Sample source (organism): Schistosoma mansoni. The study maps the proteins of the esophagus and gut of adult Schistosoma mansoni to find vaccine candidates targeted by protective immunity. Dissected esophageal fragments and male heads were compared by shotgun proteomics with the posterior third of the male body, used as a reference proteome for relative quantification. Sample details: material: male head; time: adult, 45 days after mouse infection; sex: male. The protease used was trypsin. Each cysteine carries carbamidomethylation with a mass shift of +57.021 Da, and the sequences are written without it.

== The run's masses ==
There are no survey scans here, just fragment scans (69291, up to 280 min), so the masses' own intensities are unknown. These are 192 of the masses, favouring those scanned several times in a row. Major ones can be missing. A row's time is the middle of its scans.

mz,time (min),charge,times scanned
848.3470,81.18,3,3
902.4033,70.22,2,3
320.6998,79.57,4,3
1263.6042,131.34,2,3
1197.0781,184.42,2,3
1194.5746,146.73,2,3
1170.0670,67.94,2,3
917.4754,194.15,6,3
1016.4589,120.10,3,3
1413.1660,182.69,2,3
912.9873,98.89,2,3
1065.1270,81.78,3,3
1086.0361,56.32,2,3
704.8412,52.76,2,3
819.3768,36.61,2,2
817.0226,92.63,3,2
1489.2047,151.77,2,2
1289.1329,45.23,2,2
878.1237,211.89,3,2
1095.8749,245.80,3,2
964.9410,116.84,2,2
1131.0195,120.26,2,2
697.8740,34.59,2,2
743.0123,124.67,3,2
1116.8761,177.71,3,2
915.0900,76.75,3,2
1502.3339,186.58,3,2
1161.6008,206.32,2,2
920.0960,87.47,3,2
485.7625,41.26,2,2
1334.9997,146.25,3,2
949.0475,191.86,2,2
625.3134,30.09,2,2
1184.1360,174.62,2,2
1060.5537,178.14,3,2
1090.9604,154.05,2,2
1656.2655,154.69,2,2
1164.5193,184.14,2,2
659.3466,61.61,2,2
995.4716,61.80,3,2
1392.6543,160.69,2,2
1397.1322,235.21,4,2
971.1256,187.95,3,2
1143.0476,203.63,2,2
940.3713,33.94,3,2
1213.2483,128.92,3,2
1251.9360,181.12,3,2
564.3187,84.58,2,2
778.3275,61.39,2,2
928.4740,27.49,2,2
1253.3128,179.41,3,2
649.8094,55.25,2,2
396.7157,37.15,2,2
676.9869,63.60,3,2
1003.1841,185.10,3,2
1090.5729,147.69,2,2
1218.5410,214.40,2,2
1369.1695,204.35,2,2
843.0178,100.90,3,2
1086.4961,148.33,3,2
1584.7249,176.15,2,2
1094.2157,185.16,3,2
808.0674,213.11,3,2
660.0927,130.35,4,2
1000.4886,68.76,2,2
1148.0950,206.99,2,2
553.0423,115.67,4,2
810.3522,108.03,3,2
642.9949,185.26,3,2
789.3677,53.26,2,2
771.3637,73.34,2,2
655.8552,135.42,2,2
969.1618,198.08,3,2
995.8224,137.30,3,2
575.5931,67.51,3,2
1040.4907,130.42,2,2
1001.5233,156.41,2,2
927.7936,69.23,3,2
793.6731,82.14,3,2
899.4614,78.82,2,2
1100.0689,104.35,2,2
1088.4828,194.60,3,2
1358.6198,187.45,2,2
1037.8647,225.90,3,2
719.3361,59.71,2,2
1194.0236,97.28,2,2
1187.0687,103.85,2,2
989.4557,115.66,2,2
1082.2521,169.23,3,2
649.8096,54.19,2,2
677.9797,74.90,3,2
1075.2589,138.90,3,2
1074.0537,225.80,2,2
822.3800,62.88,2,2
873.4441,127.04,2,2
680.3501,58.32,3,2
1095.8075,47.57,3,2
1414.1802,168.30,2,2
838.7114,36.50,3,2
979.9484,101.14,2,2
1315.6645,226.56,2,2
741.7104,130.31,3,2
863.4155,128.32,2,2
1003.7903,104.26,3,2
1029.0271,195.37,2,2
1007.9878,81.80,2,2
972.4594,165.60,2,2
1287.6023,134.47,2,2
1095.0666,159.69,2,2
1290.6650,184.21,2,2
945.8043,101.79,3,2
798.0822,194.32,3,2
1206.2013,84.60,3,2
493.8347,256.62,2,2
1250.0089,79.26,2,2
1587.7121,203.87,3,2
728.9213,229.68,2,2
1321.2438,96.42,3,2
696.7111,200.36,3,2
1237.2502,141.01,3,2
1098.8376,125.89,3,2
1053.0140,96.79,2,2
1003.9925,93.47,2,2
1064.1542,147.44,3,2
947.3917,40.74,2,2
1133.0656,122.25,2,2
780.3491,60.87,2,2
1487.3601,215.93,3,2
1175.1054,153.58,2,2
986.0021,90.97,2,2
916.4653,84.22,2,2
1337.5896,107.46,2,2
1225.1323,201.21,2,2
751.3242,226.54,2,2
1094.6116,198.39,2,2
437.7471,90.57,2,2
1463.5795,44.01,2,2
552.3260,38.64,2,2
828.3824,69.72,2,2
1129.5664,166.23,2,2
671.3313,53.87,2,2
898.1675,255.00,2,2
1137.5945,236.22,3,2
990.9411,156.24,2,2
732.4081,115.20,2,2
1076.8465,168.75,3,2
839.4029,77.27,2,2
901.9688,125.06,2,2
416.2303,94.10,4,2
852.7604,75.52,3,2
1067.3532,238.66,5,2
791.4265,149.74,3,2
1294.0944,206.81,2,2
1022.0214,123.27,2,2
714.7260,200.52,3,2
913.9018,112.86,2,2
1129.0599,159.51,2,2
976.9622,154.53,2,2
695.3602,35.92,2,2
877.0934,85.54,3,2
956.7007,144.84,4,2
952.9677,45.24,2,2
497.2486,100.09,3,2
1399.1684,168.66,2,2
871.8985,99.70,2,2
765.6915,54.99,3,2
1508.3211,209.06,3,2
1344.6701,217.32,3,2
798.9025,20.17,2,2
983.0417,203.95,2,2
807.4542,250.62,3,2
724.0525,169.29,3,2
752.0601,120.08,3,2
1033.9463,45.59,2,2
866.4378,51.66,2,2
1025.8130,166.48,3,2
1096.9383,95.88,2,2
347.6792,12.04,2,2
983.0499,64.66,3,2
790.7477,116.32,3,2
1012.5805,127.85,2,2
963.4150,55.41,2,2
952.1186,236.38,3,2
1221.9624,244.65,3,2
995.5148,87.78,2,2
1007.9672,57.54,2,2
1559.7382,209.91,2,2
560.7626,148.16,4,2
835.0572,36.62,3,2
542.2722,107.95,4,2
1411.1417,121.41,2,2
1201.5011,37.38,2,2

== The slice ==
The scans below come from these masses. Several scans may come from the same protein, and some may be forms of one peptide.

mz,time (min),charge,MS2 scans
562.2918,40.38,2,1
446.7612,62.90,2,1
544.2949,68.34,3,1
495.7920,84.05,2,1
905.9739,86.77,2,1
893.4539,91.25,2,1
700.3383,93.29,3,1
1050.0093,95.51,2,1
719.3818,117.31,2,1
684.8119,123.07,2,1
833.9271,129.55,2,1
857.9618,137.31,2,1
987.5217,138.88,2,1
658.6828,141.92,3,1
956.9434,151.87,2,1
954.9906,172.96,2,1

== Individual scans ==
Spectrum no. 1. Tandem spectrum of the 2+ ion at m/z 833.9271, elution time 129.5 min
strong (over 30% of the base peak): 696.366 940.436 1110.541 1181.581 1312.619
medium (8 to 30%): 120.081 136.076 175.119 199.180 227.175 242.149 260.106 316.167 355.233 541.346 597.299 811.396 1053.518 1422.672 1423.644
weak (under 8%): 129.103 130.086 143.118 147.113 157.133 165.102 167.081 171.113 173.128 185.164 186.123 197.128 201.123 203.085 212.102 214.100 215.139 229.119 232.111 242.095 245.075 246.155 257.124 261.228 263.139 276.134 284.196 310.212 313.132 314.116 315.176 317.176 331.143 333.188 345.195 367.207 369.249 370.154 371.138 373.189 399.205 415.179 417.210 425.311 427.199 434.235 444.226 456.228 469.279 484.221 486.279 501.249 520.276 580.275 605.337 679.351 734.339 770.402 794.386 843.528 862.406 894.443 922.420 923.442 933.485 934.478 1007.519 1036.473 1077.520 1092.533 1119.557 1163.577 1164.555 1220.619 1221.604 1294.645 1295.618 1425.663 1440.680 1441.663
Peaks accounted for:
* 136.08 = imm Y
* 143.12 = internal-GI-CO
* 171.11 = internal-GI
* 175.12 = y1+
* 199.18 = a2+
* 203.09 = internal-MA
* 227.18 = b2+
* 232.11 = internal-QM-CO
* 242.15 = internal-LQ
* 245.08 = internal-ED
* 246.16 = y2+
* 260.11 = internal-QM
* 263.14 = internal-VY
* 315.18 = y3-H2O+
* 331.14 = internal-QMA
* 333.19 = y3+
* 355.23 = b3+
* 373.19 = internal-LQM
* 415.18 = internal-GIED
* 417.21 = y4-NH3+
* 434.24 = y4+
* 444.23 = internal-LQMA
* 486.28 = b4+
* 580.28 = y5-NH3+
* 597.30 = y5+
* 696.37 = y6+
* 811.40 = y7+
* 922.42 = y8-H2O+
* 940.44 = y8+
* 1053.52 = y9+
* 1092.53 = y10-H2O+
* 1110.54 = y10+
* 1163.58 = y11-H2O+
* 1164.56 = y11-NH3+
* 1181.58 = y11+
* 1312.62 = y12+
* 1422.67 = y13-H2O+
* 1423.64 = y13-NH3+
* 1440.68 = y13+
Best match: LLQMAGIEDVYTSAR
ID confidence: 0.99
Protein: Small ribosomal subunit protein uS5 (G4VH46)

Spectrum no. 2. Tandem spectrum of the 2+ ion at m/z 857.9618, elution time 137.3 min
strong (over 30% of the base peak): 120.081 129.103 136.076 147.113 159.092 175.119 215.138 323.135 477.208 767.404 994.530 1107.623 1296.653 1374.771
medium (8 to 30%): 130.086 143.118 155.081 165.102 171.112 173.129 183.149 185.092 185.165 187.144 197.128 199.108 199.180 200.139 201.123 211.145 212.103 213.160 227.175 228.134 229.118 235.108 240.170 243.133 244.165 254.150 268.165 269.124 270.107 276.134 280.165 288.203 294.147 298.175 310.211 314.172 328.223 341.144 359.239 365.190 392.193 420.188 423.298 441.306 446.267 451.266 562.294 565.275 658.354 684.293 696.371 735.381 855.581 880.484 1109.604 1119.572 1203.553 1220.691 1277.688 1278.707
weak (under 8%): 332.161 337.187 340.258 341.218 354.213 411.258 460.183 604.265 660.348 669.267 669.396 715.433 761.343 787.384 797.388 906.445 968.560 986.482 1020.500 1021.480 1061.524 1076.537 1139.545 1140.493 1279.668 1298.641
Peaks accounted for:
* 136.08 = imm Y
* 175.12 = y1+
* 199.11 = a2+
* 268.17 = internal-PGI
* 269.12 = internal-NPG
* 288.20 = y2+
* 323.14 = b3-H2O+
* 341.14 = b3+
* 341.22 = internal-IIN
* 359.24 = y3+
* 420.19 = b4-H2O+
* 446.27 = y4+
* 477.21 = b5-H2O+
* 696.37 = y6+
* 767.40 = y7+
* 880.48 = y8+
* 994.53 = y9+
* 1107.62 = y10+
* 1220.69 = y11+
* 1374.77 = y13+
Best match: EPNPGIINIASYSALR
ID confidence: 0.99
Protein: Steroid dehydrogenase, putative (A0A3Q0KSS8)

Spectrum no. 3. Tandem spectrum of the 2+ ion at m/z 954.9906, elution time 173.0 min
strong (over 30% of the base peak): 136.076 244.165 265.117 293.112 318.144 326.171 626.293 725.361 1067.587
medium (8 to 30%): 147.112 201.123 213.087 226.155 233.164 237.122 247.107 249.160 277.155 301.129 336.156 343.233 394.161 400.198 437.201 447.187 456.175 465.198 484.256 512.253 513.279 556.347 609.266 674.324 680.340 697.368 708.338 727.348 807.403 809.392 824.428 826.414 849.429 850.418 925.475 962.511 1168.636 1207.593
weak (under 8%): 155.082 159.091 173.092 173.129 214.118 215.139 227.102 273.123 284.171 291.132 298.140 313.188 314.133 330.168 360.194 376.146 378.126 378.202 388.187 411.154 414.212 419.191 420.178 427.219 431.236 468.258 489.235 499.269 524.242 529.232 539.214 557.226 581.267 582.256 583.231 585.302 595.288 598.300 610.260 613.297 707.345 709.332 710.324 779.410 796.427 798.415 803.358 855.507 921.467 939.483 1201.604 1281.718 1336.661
Peaks accounted for:
* 136.08 = imm Y
* 147.11 = y1+
* 155.08 = b2-H2O+
* 159.09 = imm W
* 173.09 = b2+
* 226.16 = y2-H2O+
* 244.17 = y2+
* 313.19 = internal-NVV
* 314.13 = internal-TPD
* 318.14 = b3-H2O+
* 326.17 = internal-PDL
* 336.16 = b3+
* 343.23 = y3+
* 360.19 = internal-YLT-H2O
* 378.20 = internal-YLT
* 394.16 = internal-TYE
* 400.20 = internal-WNV
* 414.21 = internal-LWN
* 427.22 = internal-LTPD
* 437.20 = a4+
* 447.19 = b4-H2O+
* 456.18 = internal-YEY
* 465.20 = b4+
* 499.27 = internal-WNVV
* 512.25 = internal-PDLW
* 513.28 = internal-LWNV
* 556.35 = y5+
* 557.23 = internal-TYEY
* 626.29 = internal-PDLWN
* 725.36 = internal-PDLWNV
* 855.51 = y7+
* 1067.59 = y9+
* 1168.64 = y10+
* 1281.72 = y11+
Best match: ATYEYLTPDLWNVVPK
ID confidence: 0.99
Protein: Small ribosomal subunit protein uS5 (G4VH46)

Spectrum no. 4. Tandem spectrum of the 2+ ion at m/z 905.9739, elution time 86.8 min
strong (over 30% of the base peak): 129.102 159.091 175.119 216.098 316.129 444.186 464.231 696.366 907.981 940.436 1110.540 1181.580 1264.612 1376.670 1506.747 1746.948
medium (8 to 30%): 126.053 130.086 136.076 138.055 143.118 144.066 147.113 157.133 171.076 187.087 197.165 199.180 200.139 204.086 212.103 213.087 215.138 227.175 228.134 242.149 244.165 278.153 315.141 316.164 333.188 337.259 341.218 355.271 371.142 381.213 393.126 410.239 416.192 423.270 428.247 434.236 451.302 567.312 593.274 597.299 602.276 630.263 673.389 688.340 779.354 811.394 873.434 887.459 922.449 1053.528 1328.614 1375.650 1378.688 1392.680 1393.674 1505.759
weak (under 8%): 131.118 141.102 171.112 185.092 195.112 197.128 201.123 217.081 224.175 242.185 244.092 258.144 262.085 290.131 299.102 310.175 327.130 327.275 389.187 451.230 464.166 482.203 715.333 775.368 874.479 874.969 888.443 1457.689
Compared with scan 1, the neutral mass is about 144.09 Da heavier. The peaks in common include that scan's y4+, y5+, y6+, y7+, y8+, y9+, y10+ and y11+.
Peaks accounted for:
* 136.08 = imm Y
* 175.12 = y1+
* 224.18 = b2-H2O+
* 242.15 = internal-AGI
* 242.19 = b2+
* 316.16 = y3-NH3+
* 327.28 = a3+
* 333.19 = y3+
* 337.26 = b3-H2O+
* 355.27 = b3+
* 389.19 = internal-LQM[Oxidation]
* 434.24 = y4+
* 597.30 = y5+
* 696.37 = y6+
* 811.39 = y7+
* 940.44 = y8+
* 1053.53 = y9+
* 1110.54 = y10+
* 1181.58 = y11+
* 1264.61 = y12-CH4SO+
* 1328.61 = y12+
* 1392.68 = y13-CH4SO+
* 1393.67 = y13-CH4SO+ iso1
* 1505.76 = y14-CH4SO+
Best match: KLLQM[Oxidation]AGIEDVYTSAR
ID confidence: 0.99
Protein: Small ribosomal subunit protein uS5 (G4VH46)

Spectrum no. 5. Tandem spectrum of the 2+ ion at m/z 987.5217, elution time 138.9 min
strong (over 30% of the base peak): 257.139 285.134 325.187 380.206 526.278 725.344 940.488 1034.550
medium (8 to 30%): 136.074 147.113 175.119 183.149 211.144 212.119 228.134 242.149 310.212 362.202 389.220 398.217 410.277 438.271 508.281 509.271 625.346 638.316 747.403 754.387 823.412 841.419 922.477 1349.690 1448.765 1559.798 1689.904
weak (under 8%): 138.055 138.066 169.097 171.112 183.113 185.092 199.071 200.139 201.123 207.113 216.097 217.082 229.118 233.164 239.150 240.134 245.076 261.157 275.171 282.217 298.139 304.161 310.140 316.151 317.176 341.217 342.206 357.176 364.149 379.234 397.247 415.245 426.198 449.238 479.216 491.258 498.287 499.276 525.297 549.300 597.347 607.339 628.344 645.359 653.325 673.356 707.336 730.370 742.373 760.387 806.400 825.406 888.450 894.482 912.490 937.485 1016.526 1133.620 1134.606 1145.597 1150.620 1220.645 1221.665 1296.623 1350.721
Peaks accounted for:
* 147.11 = y1+
* 183.15 = internal-PL-CO
* 199.07 = internal-ES-H2O
* 200.14 = internal-QV-CO
* 201.12 = internal-VE-CO
* 211.14 = internal-PL
* 216.10 = internal-SQ
* 217.08 = internal-ES
* 228.13 = internal-QV
* 229.12 = internal-VE
* 233.16 = internal-FI-CO
* 242.15 = internal-IQ
* 257.14 = a2+
* 261.16 = internal-FI
* 275.17 = y2+
* 285.13 = b2+
* 298.14 = internal-VES-H2O
* 310.21 = internal-VPL
* 316.15 = internal-VES
* 341.22 = internal-IQV
* 357.18 = internal-QVE
* 362.20 = y3+
* 364.15 = internal-SEF
* 380.21 = b3-H2O+
* 389.22 = internal-FIQ
* 397.25 = internal-SVPL
* 398.22 = b3+
* 491.26 = y4-H2O+
* 509.27 = y4+
* 526.28 = b4+
* 597.35 = a5+
* 607.34 = b5-H2O+
* 625.35 = b5+
* 638.32 = y5+
* 673.36 = internal-PLVSEF
* 707.34 = y6-H2O+
* 725.34 = y6+
* 754.39 = b6+
* 806.40 = y7-H2O+
* 823.41 = b7-H2O+
* 841.42 = b7+
* 912.49 = a8+
* 922.48 = b8-H2O+
* 940.49 = b8+
* 1034.55 = y9+
* 1133.62 = y10+
* 1150.62 = b10+
* 1220.65 = y11+
* 1349.69 = y12+
* 1448.77 = y13+
* 1559.80 = y14-NH3+
* 1689.90 = y15+
Best match: HFIQVESVPLVSEFSQK
ID confidence: 0.99
Protein: Protein disulfide-isomerase (G4LYC3)

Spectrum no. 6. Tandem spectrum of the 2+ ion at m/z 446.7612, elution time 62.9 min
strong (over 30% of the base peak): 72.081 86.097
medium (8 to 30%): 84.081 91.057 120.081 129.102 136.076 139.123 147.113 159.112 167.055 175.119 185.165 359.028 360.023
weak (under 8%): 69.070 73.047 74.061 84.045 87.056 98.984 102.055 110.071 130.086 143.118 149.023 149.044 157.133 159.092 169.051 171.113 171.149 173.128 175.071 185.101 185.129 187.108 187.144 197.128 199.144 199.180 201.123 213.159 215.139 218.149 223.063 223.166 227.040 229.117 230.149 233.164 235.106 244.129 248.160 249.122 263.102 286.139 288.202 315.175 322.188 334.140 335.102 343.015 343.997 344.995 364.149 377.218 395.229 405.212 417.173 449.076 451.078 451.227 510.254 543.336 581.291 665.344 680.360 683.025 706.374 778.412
Peaks accounted for:
* 72.08 = imm V
* 74.06 = imm T
* 84.08 = imm K-NH3
* 86.10 = imm L/I
* 120.08 = imm F
* 129.10 = y1-H2O+
* 130.09 = y1-NH3+
* 143.12 = internal-VA-CO
* 147.11 = y1+
* 171.11 = internal-VA
* 171.15 = internal-VV-CO
* 185.17 = a2+
* 199.14 = internal-VV
* 213.16 = b2+
* 230.15 = y2-H2O+
* 235.11 = internal-DF-CO
* 248.16 = y2+
* 249.12 = internal-FT
* 263.10 = internal-DF
* 286.14 = internal-VAD
* 334.14 = internal-ADF
* 364.15 = internal-DFT
* 377.22 = y3-H2O+
* 395.23 = y3+
* 510.25 = y4+
* 581.29 = y5+
* 680.36 = y6+
Best match: IVVADFTK
ID confidence: 0.99
Protein: Steroid dehydrogenase, putative (A0A3Q0KSS8)

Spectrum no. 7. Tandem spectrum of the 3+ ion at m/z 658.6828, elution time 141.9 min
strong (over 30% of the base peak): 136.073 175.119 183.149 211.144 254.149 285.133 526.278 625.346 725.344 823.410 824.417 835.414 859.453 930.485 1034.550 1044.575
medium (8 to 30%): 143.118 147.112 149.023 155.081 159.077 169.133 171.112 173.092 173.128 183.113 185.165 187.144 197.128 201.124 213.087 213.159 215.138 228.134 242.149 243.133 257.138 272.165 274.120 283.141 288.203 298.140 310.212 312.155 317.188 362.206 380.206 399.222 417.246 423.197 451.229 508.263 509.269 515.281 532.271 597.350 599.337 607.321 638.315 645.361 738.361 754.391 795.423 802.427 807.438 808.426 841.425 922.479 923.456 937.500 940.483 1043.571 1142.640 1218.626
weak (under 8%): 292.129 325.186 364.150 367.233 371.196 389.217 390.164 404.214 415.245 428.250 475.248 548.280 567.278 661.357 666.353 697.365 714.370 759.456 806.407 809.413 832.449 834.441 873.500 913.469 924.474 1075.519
Same neutral mass as scan 5, in a different charge state, but 3 min later. The peaks in common include that scan's b7+, b8+, y1+, y3+, y4+, y5+, y6+ and y9+.
Peaks accounted for:
* 147.11 = y1+
* 173.09 = y3-NH3++
* 257.14 = a2+
* 285.13 = b2+
* 310.21 = internal-VPL
* 362.21 = y3+
* 364.15 = internal-SEF
* 380.21 = b3-H2O+
* 389.22 = internal-FIQ
* 508.26 = b4-H2O+
* 509.27 = y4+
* 526.28 = b4+
* 597.35 = a5+
* 625.35 = b5+
* 638.32 = y5+
* 666.35 = y12-H2O++
* 725.34 = y6+
* 754.39 = b6+
* 806.41 = y7-H2O+
* 823.41 = b7-H2O+
* 824.42 = y7+
* 841.43 = b7+
* 922.48 = b8-H2O+
* 923.46 = b8-NH3+
* 937.50 = y8+
* 940.48 = b8+
* 1034.55 = y9+
Best match: HFIQVESVPLVSEFSQK
ID confidence: 0.99
Protein: Protein disulfide-isomerase (G4LYC3)

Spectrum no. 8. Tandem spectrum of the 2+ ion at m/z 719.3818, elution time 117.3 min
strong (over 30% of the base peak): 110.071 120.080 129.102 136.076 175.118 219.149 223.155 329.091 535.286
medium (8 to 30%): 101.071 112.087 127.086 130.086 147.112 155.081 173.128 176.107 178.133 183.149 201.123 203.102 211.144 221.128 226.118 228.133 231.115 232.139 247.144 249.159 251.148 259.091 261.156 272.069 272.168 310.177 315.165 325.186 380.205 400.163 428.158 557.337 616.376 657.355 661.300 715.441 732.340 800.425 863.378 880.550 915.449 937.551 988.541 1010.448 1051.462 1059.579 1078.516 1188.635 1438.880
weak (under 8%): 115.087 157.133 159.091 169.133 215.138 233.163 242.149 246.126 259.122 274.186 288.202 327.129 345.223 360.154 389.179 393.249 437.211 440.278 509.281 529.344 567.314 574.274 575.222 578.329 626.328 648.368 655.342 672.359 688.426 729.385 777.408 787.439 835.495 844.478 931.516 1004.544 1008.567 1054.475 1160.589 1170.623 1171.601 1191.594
Peaks accounted for:
* 110.07 = imm H
* 120.08 = imm F
* 129.10 = y1-H2O+
* 130.09 = y1-NH3+
* 136.08 = imm Y
* 147.11 = y1+
* 223.16 = a2+
* 251.15 = b2+
* 261.16 = y2+
* 325.19 = y6++
* 380.21 = b3-H2O+
* 578.33 = y5+
* 626.33 = b5+
Best match: HIFVEYAGFLNK
ID confidence: 0.99
Protein: Small ribosomal subunit protein uS5 (G4VH46)

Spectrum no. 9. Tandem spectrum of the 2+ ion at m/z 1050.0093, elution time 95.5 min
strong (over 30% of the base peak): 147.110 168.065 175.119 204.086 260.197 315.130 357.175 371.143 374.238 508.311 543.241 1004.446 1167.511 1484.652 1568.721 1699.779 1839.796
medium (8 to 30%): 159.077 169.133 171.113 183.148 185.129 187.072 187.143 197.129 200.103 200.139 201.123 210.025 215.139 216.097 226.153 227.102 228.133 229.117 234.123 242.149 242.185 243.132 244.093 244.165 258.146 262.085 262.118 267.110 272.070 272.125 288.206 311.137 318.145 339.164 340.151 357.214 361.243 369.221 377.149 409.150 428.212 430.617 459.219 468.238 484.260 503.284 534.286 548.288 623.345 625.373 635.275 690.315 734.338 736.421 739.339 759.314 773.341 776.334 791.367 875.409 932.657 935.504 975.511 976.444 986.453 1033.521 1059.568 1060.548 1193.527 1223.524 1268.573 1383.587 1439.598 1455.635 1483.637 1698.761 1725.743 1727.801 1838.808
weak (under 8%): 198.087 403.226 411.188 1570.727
Peaks accounted for:
* 198.09 = internal-TGG-H2O
* 216.10 = internal-TGG
* 234.12 = a2+
* 242.19 = y2-H2O+
* 260.20 = y2+
* 262.12 = b2+
* 339.16 = internal-LEN-H2O
* 357.18 = internal-LEN
* 357.21 = y3-NH3+
* 374.24 = y3+
* 377.15 = b3+
* 503.28 = y4+
* 548.29 = y10++
* 759.31 = b6-NH3+
* 776.33 = b6+
* 875.41 = b7+
* 976.44 = a8+
* 1004.45 = b8+
* 1167.51 = b9+
* 1268.57 = b10+
* 1483.64 = b13+
* 1725.74 = b15+
* 1839.80 = b16+
Best match: NFDENRVEYTGGTLENLK
ID confidence: 0.99
Protein: Protein disulfide-isomerase (G4LYC3)

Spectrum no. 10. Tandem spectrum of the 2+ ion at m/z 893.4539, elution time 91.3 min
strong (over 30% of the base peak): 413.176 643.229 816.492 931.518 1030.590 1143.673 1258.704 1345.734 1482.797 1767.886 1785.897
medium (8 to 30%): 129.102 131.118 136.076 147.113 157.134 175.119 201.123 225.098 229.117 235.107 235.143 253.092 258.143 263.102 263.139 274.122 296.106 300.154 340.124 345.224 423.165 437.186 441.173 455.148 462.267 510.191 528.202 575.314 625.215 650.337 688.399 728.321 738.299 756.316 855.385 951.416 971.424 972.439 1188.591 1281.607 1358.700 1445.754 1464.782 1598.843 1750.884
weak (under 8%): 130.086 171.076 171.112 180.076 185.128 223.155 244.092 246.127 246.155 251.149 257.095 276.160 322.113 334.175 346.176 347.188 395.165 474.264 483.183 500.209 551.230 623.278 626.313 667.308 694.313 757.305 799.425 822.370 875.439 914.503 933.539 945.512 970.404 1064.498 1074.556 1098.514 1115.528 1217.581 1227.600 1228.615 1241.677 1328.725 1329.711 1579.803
Peaks accounted for:
* 171.08 = b2-H2O+
* 171.11 = internal-VA
* 175.12 = y1+
* 201.12 = internal-DL-CO
* 225.10 = internal-HS
* 229.12 = internal-DL
* 246.16 = y2+
* 253.09 = internal-DH
* 300.15 = internal-EVA
* 322.11 = internal-DHS-H2O
* 340.12 = internal-DHS
* 345.22 = y3+
* 413.18 = a4+
* 423.17 = b4-H2O+
* 441.17 = b4+
* 455.15 = internal-DHSD
* 474.26 = y4+
* 500.21 = a5+
* 510.19 = b5-H2O+
* 528.20 = b5+
* 575.31 = y5+
* 625.22 = b6-H2O+
* 643.23 = b6+
* 688.40 = y6+
* 728.32 = a7+
* 738.30 = b7-H2O+
* 756.32 = b7+
* 816.49 = y7+
* 855.39 = b8+
* 914.50 = y8-NH3+
* 931.52 = y8+
* 970.40 = b9+
* 1030.59 = y9+
* 1098.51 = b10+
* 1143.67 = y10+
* 1241.68 = y11-NH3+
* 1258.70 = y11+
* 1345.73 = y12+
* 1464.78 = y13-H2O+
* 1482.80 = y13+
* 1579.80 = y14-H2O+
* 1785.90 = prec+
Best match: STDHSDLVDKLTEVAR
ID confidence: 0.99
Protein: Protein disulfide-isomerase (G4LYC3)
Apparently also in the isolation window: HLDEQAQELTEAKPETQAVVIAEK, charge 3, m/z 893.13; its peaks: y1+ 147.11, b2+ 251.15, b5+ 623.28, b6+ 694.31, b7+ 822.37, b8+ 951.42, b9+ 1064.50

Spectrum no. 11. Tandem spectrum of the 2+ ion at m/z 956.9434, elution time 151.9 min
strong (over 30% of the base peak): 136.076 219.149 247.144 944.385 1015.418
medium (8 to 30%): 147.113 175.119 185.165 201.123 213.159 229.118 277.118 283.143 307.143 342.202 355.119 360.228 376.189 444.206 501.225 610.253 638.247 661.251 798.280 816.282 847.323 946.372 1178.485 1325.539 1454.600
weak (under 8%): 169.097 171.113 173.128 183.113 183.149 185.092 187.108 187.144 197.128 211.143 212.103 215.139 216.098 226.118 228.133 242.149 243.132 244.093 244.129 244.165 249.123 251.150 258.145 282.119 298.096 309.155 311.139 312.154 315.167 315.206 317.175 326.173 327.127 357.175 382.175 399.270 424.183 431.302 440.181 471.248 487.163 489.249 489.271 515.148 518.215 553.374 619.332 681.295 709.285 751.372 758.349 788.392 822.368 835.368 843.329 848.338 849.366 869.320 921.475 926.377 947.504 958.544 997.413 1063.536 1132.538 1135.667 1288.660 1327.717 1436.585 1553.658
Peaks accounted for:
* 136.08 = imm Y
* 147.11 = y1+
* 169.10 = internal-AP
* 185.17 = internal-VL-CO
* 201.12 = internal-VE-CO
* 213.16 = internal-VL
* 219.15 = a2+
* 229.12 = internal-VE
* 247.14 = b2+
* 249.12 = internal-EF-CO
* 277.12 = internal-EF
* 283.14 = internal-FY-CO
* 298.10 = internal-HC
* 307.14 = y2+
* 311.14 = internal-FY
* 342.20 = internal-LVE
* 355.12 = internal-CGH
* 360.23 = b3+
* 376.19 = internal-VEF
* 382.18 = internal-FYA
* 440.18 = internal-EFY
* 444.21 = y3+
* 489.27 = internal-LVEF
* 501.23 = y4+
* 515.15 = internal-CGHC
* 638.25 = internal-PWCGH
* 661.25 = y5+
* 798.28 = internal-PWCGHC
* 847.32 = y6+
* 944.39 = y7+
* 1015.42 = y8+
* 1178.49 = y9+
* 1325.54 = y10+
* 1436.59 = y11-H2O+
* 1454.60 = y11+
* 1553.66 = y12+
Best match: FVLVEFYAPWCGHCK
ID confidence: 0.99
Protein: Protein disulfide-isomerase (G4LYC3)

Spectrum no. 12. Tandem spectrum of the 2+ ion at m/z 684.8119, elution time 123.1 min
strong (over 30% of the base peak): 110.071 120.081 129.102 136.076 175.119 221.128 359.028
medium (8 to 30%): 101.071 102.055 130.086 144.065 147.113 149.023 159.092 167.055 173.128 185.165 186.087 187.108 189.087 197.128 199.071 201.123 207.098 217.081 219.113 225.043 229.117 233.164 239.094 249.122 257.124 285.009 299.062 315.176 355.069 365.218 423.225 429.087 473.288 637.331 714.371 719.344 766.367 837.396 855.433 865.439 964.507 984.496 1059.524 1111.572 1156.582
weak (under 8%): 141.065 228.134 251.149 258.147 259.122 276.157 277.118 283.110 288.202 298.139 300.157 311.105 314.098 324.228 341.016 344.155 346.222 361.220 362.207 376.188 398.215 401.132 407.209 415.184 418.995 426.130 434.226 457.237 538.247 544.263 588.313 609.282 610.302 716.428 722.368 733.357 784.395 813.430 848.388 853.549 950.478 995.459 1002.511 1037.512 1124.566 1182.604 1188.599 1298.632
Peaks accounted for:
* 102.06 = imm E
* 120.08 = imm F
* 129.10 = y1-H2O+
* 130.09 = y1-NH3+
* 147.11 = y1+
* 189.09 = a2+
* 199.07 = b2-H2O+
* 217.08 = b2+
* 258.15 = y2-H2O+
* 276.16 = y2+
* 314.10 = b3-H2O+
* 401.13 = b4-H2O+
* 423.23 = y3+
* 538.25 = y4+
* 609.28 = y5+
* 722.37 = y6+
* 837.40 = y7+
* 950.48 = y8+
* 1037.51 = y9+
Best match: DTDSLDLADFEK
ID confidence: 0.99
Protein: Protein disulfide-isomerase (G4LYC3)

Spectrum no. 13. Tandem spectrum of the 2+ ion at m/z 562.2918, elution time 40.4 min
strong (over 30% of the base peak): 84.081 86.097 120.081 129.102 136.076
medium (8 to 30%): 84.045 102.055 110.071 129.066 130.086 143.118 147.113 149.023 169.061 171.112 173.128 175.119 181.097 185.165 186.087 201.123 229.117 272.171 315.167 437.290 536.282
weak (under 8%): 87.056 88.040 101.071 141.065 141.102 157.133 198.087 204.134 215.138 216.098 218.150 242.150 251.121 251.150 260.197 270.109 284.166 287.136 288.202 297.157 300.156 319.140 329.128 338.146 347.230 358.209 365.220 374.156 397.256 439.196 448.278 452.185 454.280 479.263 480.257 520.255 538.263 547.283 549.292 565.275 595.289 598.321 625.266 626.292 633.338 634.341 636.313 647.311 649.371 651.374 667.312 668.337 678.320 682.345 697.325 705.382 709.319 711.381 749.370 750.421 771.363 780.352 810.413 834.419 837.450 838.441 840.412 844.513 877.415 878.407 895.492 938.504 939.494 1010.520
Peaks accounted for:
* 84.05 = imm Q-NH3
* 84.08 = imm K-NH3
* 86.10 = imm L/I
* 87.06 = imm N
* 101.07 = imm Q
* 120.08 = imm F
* 129.10 = y1-H2O+
* 130.09 = y1-NH3+
* 147.11 = y1+
* 169.06 = b2-NH3+
* 186.09 = b2+
* 201.12 = y2-NH3+
* 218.15 = y2+
* 270.11 = b3-NH3+
* 287.14 = b3+
* 319.14 = internal-GNF
* 365.22 = y3+
* 479.26 = y4+
* 536.28 = y5+
* 649.37 = y6+
* 750.42 = y7+
* 837.45 = y8+
* 938.50 = y9+
Best match: GQTSTLGNFAK
ID confidence: 0.99
Protein: Small ribosomal subunit protein uS5 (G4VH46)

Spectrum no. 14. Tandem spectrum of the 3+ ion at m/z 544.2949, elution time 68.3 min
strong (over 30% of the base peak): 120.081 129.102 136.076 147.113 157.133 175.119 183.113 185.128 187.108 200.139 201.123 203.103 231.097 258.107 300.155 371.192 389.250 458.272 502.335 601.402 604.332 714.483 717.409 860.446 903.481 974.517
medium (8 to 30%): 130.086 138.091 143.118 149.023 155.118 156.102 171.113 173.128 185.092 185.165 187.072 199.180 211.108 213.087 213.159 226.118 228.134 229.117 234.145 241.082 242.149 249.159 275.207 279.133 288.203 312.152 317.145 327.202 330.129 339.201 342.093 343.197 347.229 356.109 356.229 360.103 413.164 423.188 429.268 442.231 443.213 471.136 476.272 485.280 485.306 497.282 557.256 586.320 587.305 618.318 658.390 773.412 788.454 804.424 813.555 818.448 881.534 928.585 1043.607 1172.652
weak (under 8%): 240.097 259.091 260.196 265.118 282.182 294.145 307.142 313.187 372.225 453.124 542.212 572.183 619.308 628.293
Peaks accounted for:
* 129.10 = y1-H2O+
* 130.09 = y1-NH3+
* 147.11 = y1+
* 201.12 = a2+
* 211.11 = b2-H2O+
* 229.12 = b2+
* 275.21 = y2+
* 312.15 = b3-H2O+
* 327.20 = internal-VLN
* 330.13 = internal-DDV
* 342.09 = internal-EDD-H2O
* 356.23 = internal-LNK
* 360.10 = internal-EDD
* 372.23 = y3-NH3+
* 389.25 = y3+
* 443.21 = internal-DDVL
* 485.31 = y4-NH3+
* 502.34 = y4+
* 601.40 = y5+
* 714.48 = y6+
* 813.56 = y7+
* 928.59 = y8+
* 1043.61 = y9+
* 1172.65 = y10+
Best match: EVTEEDDVLVLNKK
ID confidence: 0.90
Protein: Protein disulfide-isomerase (G4LYC3)

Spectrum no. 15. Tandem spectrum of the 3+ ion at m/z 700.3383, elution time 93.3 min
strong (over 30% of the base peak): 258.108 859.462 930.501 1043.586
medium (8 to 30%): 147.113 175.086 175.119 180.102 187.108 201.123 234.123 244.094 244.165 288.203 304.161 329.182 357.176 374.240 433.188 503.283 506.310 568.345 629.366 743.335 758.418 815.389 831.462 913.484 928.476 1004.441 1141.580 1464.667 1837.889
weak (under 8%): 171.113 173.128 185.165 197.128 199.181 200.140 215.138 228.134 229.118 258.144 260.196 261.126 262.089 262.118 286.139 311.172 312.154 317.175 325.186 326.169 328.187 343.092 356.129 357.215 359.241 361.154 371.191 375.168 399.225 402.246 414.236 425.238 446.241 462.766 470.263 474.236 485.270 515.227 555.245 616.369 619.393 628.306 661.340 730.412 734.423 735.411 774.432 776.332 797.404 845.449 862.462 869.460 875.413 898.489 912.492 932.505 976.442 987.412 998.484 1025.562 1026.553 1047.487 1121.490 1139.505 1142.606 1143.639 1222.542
Same neutral mass as scan 9, in a different charge state, but 2 min earlier. Shared peaks include scan 9's b2+, b6+, b8+, y2+, y3+ and y4+.
Peaks accounted for:
* 147.11 = y1+
* 234.12 = a2+
* 260.20 = y2+
* 262.12 = b2+
* 357.22 = y3-NH3+
* 374.24 = y3+
* 485.27 = y4-H2O+
* 503.28 = y4+
* 616.37 = y5+
* 774.43 = y7+
* 776.33 = b6+
* 831.46 = y8+
* 932.51 = y9+
* 976.44 = a8+
* 987.41 = b8-NH3+
* 1004.44 = b8+
* 1837.89 = y16+
Best match: NFDENRVEYTGGTLENLK
ID confidence: 0.90
Protein: Protein disulfide-isomerase (G4LYC3)
Apparently also in the isolation window: AADVLATENINIR, charge 2, m/z 700.38; its peaks: y1+ 175.12, b3+ 258.11, y2+ 288.20, b4+ 357.18, y3+ 402.25, b5+ 470.26, y6+ 758.42, y7+ 859.46, y8+ 930.50, y9+ 1043.59

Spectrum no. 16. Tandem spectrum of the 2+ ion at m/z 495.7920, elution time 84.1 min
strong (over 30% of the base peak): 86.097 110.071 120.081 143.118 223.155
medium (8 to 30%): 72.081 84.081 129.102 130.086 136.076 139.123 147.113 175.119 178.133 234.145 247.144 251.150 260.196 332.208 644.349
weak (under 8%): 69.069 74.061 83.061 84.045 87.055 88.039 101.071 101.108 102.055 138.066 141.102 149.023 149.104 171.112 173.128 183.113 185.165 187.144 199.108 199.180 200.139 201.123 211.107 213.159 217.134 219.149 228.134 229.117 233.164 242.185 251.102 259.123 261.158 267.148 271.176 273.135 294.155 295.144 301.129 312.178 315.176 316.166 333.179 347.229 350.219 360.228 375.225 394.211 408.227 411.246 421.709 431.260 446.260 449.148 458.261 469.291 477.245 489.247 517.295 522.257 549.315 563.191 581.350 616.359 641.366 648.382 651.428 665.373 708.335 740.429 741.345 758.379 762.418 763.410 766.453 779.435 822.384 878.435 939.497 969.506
Peaks accounted for:
* 72.08 = imm V
* 84.08 = imm K-NH3
* 86.10 = imm L/I
* 101.11 = imm K
* 110.07 = imm H
* 120.08 = imm F
* 129.10 = y1-H2O+
* 130.09 = y1-NH3+
* 147.11 = y1+
* 173.13 = internal-LS-CO
* 183.11 = internal-LS-H2O
* 185.17 = internal-IV-CO
* 201.12 = internal-LS
* 213.16 = internal-IV
* 219.15 = internal-VF-CO
* 223.16 = a2+
* 233.16 = internal-FL-CO
* 234.15 = y2+
* 247.14 = internal-VF
* 251.15 = b2+
* 261.16 = internal-FL
* 267.15 = internal-FF-CO
* 295.14 = internal-FF
* 312.18 = y5-H2O++
* 332.21 = b3-H2O+
* 347.23 = y3+
* 350.22 = b3+
* 360.23 = internal-IVF
* 394.21 = internal-VFF
* 408.23 = internal-FFL
* 616.36 = a5+
* 641.37 = y5+
* 644.35 = b5+
* 740.43 = y6+
Best match: HIVFFLSK
ID confidence: 0.98
Protein: Protein disulfide-isomerase (G4LYC3)

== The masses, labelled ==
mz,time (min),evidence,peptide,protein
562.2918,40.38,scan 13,GQTSTLGNFAK,Small ribosomal subunit protein uS5 (G4VH46)
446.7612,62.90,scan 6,IVVADFTK,"Steroid dehydrogenase, putative (A0A3Q0KSS8)"
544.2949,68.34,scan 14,EVTEEDDVLVLNKK,Protein disulfide-isomerase (G4LYC3)
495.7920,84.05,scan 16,HIVFFLSK,Protein disulfide-isomerase (G4LYC3)
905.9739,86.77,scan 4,KLLQM[Oxidation]AGIEDVYTSAR,Small ribosomal subunit protein uS5 (G4VH46)
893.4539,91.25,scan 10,STDHSDLVDKLTEVAR,Protein disulfide-isomerase (G4LYC3)
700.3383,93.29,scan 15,NFDENRVEYTGGTLENLK,Protein disulfide-isomerase (G4LYC3)
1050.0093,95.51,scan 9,NFDENRVEYTGGTLENLK,Protein disulfide-isomerase (G4LYC3)
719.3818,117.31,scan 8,HIFVEYAGFLNK,Small ribosomal subunit protein uS5 (G4VH46)
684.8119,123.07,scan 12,DTDSLDLADFEK,Protein disulfide-isomerase (G4LYC3)
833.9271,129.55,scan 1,LLQMAGIEDVYTSAR,Small ribosomal subunit protein uS5 (G4VH46)
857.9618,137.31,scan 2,EPNPGIINIASYSALR,"Steroid dehydrogenase, putative (A0A3Q0KSS8)"
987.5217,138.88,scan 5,HFIQVESVPLVSEFSQK,Protein disulfide-isomerase (G4LYC3)
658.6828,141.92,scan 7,HFIQVESVPLVSEFSQK,Protein disulfide-isomerase (G4LYC3)
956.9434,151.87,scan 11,FVLVEFYAPWCGHCK,Protein disulfide-isomerase (G4LYC3)
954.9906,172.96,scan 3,ATYEYLTPDLWNVVPK,Small ribosomal subunit protein uS5 (G4VH46)

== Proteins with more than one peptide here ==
- Scans 1, 3, 4, 8 and 13: 5 peptides of Small ribosomal subunit protein uS5 (G4VH46). These scans cover residues 193-219, 227-242 and 245-256 of its 261 residues.
- Scans 2 and 6: 2 peptides of Steroid dehydrogenase, putative (A0A3Q0KSS8). These scans cover residues 127-134 and 206-221 of its 332 residues.
- Scans 5, 7, 9, 10, 11, 12, 14, 15 and 16: 7 peptides of Protein disulfide-isomerase (G4LYC3). These scans cover residues 18-31, 42-56, 159-170, 205-239 and 252-275 of its 482 residues.